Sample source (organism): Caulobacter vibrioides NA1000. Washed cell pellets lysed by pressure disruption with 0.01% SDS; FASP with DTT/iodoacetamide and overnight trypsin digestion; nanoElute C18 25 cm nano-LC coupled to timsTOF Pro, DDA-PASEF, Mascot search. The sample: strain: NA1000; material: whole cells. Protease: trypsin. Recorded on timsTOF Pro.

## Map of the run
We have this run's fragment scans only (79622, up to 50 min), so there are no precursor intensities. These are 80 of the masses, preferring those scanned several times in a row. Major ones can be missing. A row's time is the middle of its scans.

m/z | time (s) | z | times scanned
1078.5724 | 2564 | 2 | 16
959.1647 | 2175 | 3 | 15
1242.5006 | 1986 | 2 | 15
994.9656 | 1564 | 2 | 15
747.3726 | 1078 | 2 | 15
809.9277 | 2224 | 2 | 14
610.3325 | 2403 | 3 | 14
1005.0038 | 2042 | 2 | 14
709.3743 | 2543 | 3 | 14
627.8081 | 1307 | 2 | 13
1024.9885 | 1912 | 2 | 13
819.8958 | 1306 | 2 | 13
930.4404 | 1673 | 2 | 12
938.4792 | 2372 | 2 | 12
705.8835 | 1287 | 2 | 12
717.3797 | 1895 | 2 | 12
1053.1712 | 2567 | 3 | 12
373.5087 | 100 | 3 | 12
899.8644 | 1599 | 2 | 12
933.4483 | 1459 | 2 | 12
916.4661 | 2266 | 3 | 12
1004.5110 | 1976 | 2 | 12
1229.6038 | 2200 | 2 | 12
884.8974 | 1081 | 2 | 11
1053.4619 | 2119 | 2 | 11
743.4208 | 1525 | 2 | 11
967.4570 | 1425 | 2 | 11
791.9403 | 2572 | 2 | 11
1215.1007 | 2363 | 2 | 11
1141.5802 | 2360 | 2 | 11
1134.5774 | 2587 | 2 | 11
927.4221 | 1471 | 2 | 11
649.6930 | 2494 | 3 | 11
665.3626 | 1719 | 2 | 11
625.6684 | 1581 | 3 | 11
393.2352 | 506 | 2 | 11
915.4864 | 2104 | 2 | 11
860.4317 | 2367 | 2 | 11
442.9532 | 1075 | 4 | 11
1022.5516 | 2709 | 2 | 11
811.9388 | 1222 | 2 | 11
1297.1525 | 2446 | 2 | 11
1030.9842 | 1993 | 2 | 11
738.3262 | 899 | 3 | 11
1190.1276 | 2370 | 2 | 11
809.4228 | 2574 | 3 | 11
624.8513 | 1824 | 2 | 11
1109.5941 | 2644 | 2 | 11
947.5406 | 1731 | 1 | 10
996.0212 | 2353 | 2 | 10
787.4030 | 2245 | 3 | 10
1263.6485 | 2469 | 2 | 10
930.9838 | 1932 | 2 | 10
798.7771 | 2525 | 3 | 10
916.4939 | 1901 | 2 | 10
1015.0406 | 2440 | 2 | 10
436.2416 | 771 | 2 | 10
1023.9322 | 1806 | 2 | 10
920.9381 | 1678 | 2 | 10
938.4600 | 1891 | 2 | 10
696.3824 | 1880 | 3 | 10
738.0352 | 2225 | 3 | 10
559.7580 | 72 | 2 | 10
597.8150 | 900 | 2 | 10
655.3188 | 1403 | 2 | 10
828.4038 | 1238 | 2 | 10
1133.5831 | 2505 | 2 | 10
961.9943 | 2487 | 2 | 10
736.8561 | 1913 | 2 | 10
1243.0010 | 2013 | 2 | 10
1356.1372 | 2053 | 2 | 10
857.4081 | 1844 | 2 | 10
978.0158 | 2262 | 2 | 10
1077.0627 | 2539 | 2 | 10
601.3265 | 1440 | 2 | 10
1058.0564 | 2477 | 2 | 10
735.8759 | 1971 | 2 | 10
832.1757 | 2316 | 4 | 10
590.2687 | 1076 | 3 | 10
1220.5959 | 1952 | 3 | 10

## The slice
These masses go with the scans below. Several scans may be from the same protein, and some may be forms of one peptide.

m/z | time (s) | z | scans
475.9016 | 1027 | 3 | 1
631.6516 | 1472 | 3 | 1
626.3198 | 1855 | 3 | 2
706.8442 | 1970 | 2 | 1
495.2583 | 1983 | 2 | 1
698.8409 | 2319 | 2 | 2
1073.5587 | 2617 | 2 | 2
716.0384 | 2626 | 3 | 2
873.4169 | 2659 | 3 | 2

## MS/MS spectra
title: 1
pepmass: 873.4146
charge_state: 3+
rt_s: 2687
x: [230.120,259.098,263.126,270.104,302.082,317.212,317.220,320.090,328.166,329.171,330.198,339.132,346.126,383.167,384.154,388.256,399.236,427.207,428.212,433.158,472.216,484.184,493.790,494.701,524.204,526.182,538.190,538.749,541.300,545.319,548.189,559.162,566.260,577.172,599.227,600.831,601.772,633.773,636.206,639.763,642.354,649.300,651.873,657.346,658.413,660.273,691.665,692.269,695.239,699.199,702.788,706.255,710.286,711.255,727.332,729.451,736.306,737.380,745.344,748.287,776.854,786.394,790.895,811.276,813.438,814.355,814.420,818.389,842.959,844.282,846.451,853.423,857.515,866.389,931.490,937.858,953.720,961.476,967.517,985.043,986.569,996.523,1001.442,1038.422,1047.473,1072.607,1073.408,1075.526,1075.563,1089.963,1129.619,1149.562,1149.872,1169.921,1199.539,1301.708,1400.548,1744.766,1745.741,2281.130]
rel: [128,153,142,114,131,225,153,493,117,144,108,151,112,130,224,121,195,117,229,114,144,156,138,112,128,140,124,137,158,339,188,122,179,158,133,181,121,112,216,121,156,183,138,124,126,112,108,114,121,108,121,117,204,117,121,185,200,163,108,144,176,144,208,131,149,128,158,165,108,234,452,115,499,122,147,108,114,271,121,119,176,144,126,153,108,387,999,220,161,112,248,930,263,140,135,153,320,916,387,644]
What each peak is: 317.220: y3 | 545.319: y5 | 658.413: y6 | 729.451: y7 | 857.515: y8 | 1072.607: y10 | 1129.619: y11 | 600.831: y12 2+ | 1301.708: y13 | 320.090: b3 | 577.172: b5 | 1073.408: b10 | 642.354: y13-H2O 2+ | 2281.130: y22-H2O | 302.082: b3-H2O | 559.162: b5-H2O | 1400.548: b13-H2O | 384.154: internal-GPDN | 428.212: internal-QALD
Sequence: DGM(ox)PC(cam)GPDNIMLTAGSQQALDLIGK
Reliability: 0.99

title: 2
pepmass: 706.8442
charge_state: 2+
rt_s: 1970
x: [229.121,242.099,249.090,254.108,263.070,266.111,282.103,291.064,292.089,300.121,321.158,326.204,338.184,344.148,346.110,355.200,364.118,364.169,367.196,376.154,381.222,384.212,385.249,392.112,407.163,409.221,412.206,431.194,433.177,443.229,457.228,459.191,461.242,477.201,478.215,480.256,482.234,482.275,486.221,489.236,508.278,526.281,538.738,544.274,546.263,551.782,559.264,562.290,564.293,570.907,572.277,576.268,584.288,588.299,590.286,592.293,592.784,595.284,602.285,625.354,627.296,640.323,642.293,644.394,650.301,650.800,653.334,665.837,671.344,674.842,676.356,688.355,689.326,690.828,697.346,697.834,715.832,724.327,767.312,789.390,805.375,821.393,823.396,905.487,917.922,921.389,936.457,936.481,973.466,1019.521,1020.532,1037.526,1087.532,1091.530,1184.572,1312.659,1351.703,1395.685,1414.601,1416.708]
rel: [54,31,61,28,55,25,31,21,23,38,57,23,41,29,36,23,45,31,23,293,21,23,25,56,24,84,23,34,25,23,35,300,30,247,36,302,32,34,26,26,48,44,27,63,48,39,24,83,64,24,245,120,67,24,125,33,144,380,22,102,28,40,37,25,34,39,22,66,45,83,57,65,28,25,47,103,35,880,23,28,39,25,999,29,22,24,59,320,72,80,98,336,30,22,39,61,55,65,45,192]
What each peak is: 338.184: y2 | 409.221: y3 | 480.256: y4 | 595.284: y5 | 724.327: y6 | 823.396: y7 | 412.206: y7 2+ | 936.481: y8 | 1037.526: y9 | 1184.572: y10 | 592.784: y10 2+ | 650.301: y11 2+ | 229.121: b2 | 376.154: b3 | 477.201: b4 | 590.286: b5 | 321.158: y2-NH3 | 805.375: y7-H2O | 1019.521: y9-H2O | 459.191: b4-H2O | 572.277: b5-H2O | 625.354: b6-CH4SO | 671.344: b6-H2O | 562.290: a5 | 674.842: parent-CH4SO 2+ | 697.834: parent-H2O 2+ | 249.090: internal-M(ox)T | 263.070: internal-DM(ox) | 344.148: internal-VED | 346.110: internal-DM(ox)T-H2O | 364.118: internal-DM(ox)T | 457.228: internal-LVED | 461.242: internal-M(ox)TLV | 650.800: y11 2+ M+1 | 1020.532: y9-H2O M+1
Sequence: LDM(ox)TLVEDAAYR
Reliability: 0.99

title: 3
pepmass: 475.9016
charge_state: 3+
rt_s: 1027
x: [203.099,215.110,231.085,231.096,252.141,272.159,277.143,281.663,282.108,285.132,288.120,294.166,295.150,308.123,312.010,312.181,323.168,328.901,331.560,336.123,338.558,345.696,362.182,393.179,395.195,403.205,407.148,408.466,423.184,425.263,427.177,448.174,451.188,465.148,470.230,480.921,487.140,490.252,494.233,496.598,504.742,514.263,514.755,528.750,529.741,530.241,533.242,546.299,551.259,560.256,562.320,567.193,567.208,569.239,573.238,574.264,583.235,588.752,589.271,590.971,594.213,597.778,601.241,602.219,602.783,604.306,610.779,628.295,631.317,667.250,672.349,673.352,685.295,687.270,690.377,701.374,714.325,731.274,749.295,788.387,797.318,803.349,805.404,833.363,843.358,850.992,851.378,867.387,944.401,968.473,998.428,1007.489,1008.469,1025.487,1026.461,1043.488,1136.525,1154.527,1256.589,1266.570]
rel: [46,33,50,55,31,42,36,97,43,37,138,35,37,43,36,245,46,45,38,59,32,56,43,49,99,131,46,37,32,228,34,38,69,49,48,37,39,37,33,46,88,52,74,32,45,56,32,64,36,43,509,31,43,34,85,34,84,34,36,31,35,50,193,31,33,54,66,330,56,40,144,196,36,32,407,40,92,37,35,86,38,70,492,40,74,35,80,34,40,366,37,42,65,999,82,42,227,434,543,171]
What each peak is: 312.181: y2 | 425.263: y3 | 562.320: y4 | 281.663: y4 2+ | 690.377: y5 | 345.696: y5 2+ | 805.404: y6 | 403.205: y6 2+ | 968.473: y7 | 1025.487: y8 | 1154.527: y9 | 628.295: y10 2+ | 272.159: b3 | 294.166: y2-H2O | 295.150: y2-NH3 | 673.352: y5-NH3 | 788.387: y6-NH3 | 1007.489: y8-H2O | 1008.469: y8-NH3 | 504.742: y8-NH3 2+ | 1136.525: y9-H2O | 470.230: parent-NH3 3+ | 231.096: internal-TE | 288.120: internal-TEG | 494.233: internal-DQHL
Sequence: AVTEGYDQHLHR
Reliability: 0.99

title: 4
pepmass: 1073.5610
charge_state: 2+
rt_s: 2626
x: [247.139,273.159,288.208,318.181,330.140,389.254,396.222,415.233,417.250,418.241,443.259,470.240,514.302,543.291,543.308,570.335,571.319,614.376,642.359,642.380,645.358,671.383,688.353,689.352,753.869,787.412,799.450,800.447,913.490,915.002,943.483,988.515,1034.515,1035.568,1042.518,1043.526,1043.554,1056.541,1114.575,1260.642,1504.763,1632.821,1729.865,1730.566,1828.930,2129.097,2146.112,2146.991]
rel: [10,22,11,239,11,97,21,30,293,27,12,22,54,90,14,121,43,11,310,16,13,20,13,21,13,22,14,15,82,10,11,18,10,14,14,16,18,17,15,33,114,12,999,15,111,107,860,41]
What each peak is: 288.208: y2 | 570.335: y5 | 671.383: y6 | 799.450: y7 | 913.490: y8 | 1042.518: y9 | 1260.642: y11 | 1504.763: y13 | 1632.821: y15 | 1729.865: y16 | 1828.930: y17 | 988.515: y18 2+ | 318.181: b3 | 417.250: b4 | 514.302: b5 | 571.319: b6 | 642.359: b7 | 389.254: a4 | 2146.112: parent | 396.222: internal-PNAI | 415.233: internal-AFVP | 470.240: internal-PGAPF | 800.447: y7 M+1 | 1043.526: y9 M+1
Sequence: VAFVPGAPFFAENQTPNAIR
Reliability: 0.99

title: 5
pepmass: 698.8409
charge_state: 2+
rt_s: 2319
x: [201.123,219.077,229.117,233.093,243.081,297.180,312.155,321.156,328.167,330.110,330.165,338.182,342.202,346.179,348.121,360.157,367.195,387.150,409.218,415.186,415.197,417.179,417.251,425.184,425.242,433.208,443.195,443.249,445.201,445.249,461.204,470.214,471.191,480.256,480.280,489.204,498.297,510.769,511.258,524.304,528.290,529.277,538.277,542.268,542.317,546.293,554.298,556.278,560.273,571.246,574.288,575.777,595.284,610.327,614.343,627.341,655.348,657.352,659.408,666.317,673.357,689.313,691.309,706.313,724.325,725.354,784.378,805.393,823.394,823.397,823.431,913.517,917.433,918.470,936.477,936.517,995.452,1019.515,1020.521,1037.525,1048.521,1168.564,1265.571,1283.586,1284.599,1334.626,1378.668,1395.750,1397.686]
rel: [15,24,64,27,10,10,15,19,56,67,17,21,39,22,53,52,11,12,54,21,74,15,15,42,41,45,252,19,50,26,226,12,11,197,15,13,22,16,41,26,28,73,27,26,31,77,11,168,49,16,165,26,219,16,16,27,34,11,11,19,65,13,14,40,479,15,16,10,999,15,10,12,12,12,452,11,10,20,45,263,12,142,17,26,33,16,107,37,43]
Relative to scan 2, this peptide measures about 16.01 Da lighter. Recurring here: that scan's y2, y3, y4, y5, y6, y7, y8 and y9. Shifted by that mass: scan 2's b3 to 360.157, b4 to 461.204, b5 to 574.288, y10 to 1168.564.
What each peak is: 338.182: y2 | 409.218: y3 | 480.256: y4 | 595.284: y5 | 724.325: y6 | 823.394: y7 | 936.477: y8 | 1037.525: y9 | 1168.564: y10 | 1283.586: y11 | 229.117: b2 | 360.157: b3 | 461.204: b4 | 574.288: b5 | 673.357: b6 | 917.433: b8 | 321.156: y2-NH3 | 706.313: y6-H2O | 918.470: y8-H2O | 1019.515: y9-H2O | 575.777: y10-H2O 2+ | 1265.571: y11-H2O | 443.195: b4-H2O | 556.278: b5-H2O | 655.348: b6-H2O | 201.123: a2 | 433.208: a4 | 546.293: a5 | 233.093: internal-MT | 328.167: internal-MTL-H2O | 330.110: internal-DMT-H2O | 342.202: internal-LVE | 346.179: internal-MTL | 348.121: internal-DMT | 387.150: internal-EDAA | 443.249: internal-TLVE | 445.249: internal-MTLV | 1284.599: y11 M+1
Sequence: LDMTLVEDAAYR
Reliability: 0.99

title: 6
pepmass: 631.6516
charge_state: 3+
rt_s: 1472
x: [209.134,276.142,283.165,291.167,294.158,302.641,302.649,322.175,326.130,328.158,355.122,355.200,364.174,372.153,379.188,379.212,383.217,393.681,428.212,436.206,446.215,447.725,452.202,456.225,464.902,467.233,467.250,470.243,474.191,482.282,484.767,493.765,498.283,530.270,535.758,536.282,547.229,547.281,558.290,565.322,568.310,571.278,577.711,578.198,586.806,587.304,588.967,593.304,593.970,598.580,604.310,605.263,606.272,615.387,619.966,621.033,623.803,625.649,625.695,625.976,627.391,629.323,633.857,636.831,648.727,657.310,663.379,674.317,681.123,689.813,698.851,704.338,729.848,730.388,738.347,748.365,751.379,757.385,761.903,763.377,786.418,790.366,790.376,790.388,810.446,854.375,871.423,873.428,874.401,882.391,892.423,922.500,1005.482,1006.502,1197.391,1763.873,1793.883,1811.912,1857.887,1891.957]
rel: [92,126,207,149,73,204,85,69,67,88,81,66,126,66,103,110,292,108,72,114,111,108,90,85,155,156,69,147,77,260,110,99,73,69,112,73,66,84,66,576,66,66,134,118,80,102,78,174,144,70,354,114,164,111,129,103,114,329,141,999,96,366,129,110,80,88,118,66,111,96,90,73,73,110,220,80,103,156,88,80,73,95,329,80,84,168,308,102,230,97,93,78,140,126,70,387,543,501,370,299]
What each peak is: 383.217: y3 | 482.282: y4 | 629.323: y5 | 757.385: y6 | 379.188: y6 2+ | 871.423: y7 | 436.206: y7 2+ | 586.806: y10 2+ | 588.967: y16 3+ | 372.153: b4 | 565.322: y5-CH4SO | 355.122: b4-NH3 | 467.233: b5-H2O | 605.263: b6-NH3 | 302.649: b6-H2O 2+ | 704.338: b7-NH3 | 790.388: b8-H2O | 892.423: b9-NH3 | 446.215: b9-H2O 2+ | 1005.482: b10-NH3 | 623.803: b12-H2O 2+ | 625.649: parent-H2O 3+ | 625.976: parent-NH3 3+ | 587.304: y10 2+ M+1
Sequence: QGADLHVSTINQM(ox)VAHR
Reliability: 0.90

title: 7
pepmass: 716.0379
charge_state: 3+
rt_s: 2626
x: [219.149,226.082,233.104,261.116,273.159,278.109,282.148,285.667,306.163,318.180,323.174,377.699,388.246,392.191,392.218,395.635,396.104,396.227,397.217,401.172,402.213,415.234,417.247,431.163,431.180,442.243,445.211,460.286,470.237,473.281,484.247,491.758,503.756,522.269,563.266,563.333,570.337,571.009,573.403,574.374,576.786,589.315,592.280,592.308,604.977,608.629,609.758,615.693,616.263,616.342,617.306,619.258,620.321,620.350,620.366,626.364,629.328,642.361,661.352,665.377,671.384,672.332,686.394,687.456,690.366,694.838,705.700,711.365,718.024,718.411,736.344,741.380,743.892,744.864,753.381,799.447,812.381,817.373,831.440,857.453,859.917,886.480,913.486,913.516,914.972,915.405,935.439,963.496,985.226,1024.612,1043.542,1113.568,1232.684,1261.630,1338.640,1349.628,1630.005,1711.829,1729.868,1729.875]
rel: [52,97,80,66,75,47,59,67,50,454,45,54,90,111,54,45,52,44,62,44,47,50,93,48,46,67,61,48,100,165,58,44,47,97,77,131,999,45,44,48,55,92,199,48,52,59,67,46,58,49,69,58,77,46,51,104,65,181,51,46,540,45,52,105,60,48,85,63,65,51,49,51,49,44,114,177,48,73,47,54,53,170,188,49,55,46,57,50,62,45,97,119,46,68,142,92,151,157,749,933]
The same neutral mass as scan 4, in a different charge state and at about the same time. Shared peaks include scan 4's b3, b4, b7, y5, y6, y7, y8 and y16.
What each peak is: 473.281: y4 | 570.337: y5 | 285.667: y5 2+ | 671.384: y6 | 799.447: y7 | 913.486: y8 | 1113.568: y10 | 1729.868: y16 | 914.972: y17 2+ | 318.180: b3 | 417.247: b4 | 642.361: b7 | 886.480: b9 | 323.174: internal-PGAP | 396.227: internal-PNAI | 415.234: internal-AFVP | 470.237: internal-PGAPF | 592.280: internal-PFFAE | 617.306: internal-PGAPFF
Sequence: VAFVPGAPFFAENQTPNAIR
Reliability: 0.99

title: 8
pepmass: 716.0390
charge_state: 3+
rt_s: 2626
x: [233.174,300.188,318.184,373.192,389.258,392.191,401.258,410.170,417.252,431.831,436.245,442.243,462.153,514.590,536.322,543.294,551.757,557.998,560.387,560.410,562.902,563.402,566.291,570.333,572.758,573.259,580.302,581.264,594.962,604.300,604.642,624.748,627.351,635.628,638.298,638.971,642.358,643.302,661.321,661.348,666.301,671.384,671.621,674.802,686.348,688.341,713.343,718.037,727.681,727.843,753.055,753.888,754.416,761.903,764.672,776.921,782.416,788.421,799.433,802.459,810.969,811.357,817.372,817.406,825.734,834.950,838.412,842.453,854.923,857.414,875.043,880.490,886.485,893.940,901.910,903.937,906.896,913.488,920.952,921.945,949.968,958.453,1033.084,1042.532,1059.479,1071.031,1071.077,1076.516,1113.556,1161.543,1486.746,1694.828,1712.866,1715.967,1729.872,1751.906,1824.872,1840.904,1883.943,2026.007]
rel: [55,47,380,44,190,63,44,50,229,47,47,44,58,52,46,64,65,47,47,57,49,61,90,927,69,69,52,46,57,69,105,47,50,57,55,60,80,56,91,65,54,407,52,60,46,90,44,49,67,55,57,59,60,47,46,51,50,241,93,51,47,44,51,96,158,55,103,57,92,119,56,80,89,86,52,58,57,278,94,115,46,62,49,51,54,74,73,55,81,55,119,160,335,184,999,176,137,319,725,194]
The same precursor as scan 7 and at about the same time. The peaks in common include scan 7's b4, b7, b9, y5, y6, y8, y10 and y16.
What each peak is: 570.333: y5 | 671.384: y6 | 913.488: y8 | 1042.532: y9 | 1113.556: y10 | 1729.872: y16 | 318.184: b3 | 417.252: b4 | 642.358: b7 | 886.485: b9 | 782.416: y7-NH3 | 1486.746: y13-H2O | 1712.866: y16-NH3 | 1840.904: b18-H2O | 389.258: a4
Sequence: VAFVPGAPFFAENQTPNAIR
Reliability: 0.99

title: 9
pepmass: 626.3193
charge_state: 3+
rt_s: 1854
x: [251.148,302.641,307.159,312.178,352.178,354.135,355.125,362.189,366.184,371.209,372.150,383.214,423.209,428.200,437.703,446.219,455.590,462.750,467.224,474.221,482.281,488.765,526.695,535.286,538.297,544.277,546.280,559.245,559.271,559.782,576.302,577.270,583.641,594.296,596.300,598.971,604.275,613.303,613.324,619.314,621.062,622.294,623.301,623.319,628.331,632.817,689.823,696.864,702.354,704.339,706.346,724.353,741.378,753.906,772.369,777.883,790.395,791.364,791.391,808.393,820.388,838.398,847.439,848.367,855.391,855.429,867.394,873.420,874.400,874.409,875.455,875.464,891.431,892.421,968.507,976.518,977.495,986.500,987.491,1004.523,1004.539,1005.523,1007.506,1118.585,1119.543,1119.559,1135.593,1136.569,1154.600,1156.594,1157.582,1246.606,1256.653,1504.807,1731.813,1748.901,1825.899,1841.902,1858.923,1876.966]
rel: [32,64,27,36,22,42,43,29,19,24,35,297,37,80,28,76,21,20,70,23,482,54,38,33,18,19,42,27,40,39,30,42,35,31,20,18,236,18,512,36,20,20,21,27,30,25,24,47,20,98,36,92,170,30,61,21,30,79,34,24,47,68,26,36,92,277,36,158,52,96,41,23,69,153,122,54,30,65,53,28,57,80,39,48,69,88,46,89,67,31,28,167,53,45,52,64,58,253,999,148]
Relative to scan 6, this peptide measures about 16.00 Da lighter. Recurring here: that scan's b4, y3 and y4. Moved by the same mass: that scan's y5 to 613.324, y6 to 741.378, y7 to 855.429.
What each peak is: 312.178: y2 | 383.214: y3 | 482.281: y4 | 613.324: y5 | 741.378: y6 | 855.429: y7 | 968.507: y8 | 535.286: y9 2+ | 1156.594: y10 | 628.331: y11 2+ | 696.864: y12 2+ | 1748.901: y16 | 372.150: b4 | 622.294: b6 | 808.393: b8 | 1136.569: b11 | 632.817: b12 2+ | 366.184: y3-NH3 | 596.300: y5-NH3 | 724.353: y6-NH3 | 838.398: y7-NH3 | 354.135: b4-H2O | 355.125: b4-NH3 | 467.224: b5-H2O | 302.641: b6-H2O 2+ | 704.339: b7-NH3 | 352.178: b7-H2O 2+ | 791.364: b8-NH3 | 891.431: b9-H2O | 892.421: b9-NH3 | 446.219: b9-H2O 2+ | 1004.523: b10-H2O | 1119.543: b11-NH3 | 559.782: b11-H2O 2+ | 1246.606: b12-H2O | 689.823: b13-NH3 2+ | 594.296: a6 | 251.148: internal-LH
Sequence: QGADLHVSTINQMVAHR
Reliability: 0.99

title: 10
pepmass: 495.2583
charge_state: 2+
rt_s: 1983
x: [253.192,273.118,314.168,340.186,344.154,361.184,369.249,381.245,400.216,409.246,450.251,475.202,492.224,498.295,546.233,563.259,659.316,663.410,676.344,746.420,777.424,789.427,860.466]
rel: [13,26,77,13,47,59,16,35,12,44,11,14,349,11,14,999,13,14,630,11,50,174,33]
What each peak is: 361.184: y3 | 492.224: y4 | 563.259: y5 | 676.344: y6 | 789.427: y7 | 860.466: y8 | 314.168: b3 | 498.295: b5 | 273.118: y2-NH3 | 344.154: y3-NH3 | 475.202: y4-NH3 | 546.233: y5-NH3 | 659.316: y6-NH3 | 409.246: b4-H2O | 369.249: internal-ALLA
Sequence: EALLAMADR
Reliability: 0.99

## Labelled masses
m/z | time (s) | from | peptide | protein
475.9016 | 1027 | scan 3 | AVTEGYDQHLHR | Aminotransferase class I family protein (A0A0H3C9C3)
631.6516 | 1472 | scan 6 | QGADLHVSTINQM(ox)VAHR | Aminotransferase class I family protein (A0A0H3C9C3)
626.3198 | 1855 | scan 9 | QGADLHVSTINQMVAHR | Aminotransferase class I family protein (A0A0H3C9C3)
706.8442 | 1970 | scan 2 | LDM(ox)TLVEDAAYR | Aminotransferase class I family protein (A0A0H3C9C3)
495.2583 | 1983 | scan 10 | EALLAMADR | Aminotransferase class I family protein (A0A0H3C9C3)
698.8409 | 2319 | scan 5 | LDMTLVEDAAYR | Aminotransferase class I family protein (A0A0H3C9C3)
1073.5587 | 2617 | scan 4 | VAFVPGAPFFAENQTPNAIR | Aminotransferase class I family protein (A0A0H3C9C3)
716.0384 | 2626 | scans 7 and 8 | VAFVPGAPFFAENQTPNAIR | Aminotransferase class I family protein (A0A0H3C9C3)
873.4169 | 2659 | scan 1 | DGM(ox)PC(cam)GPDNIMLTAGSQQALDLIGK | Aminotransferase class I family protein (A0A0H3C9C3)

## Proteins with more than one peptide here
- Scans 1, 2, 3, 4, 5, 6, 7, 8, 9 and 10: 6 peptides of Aminotransferase class I family protein (CCNA_02244, A0A0H3C9C3). These scans cover residues 109-133, 210-230, 292-320 and 378-397 of its 425 residues.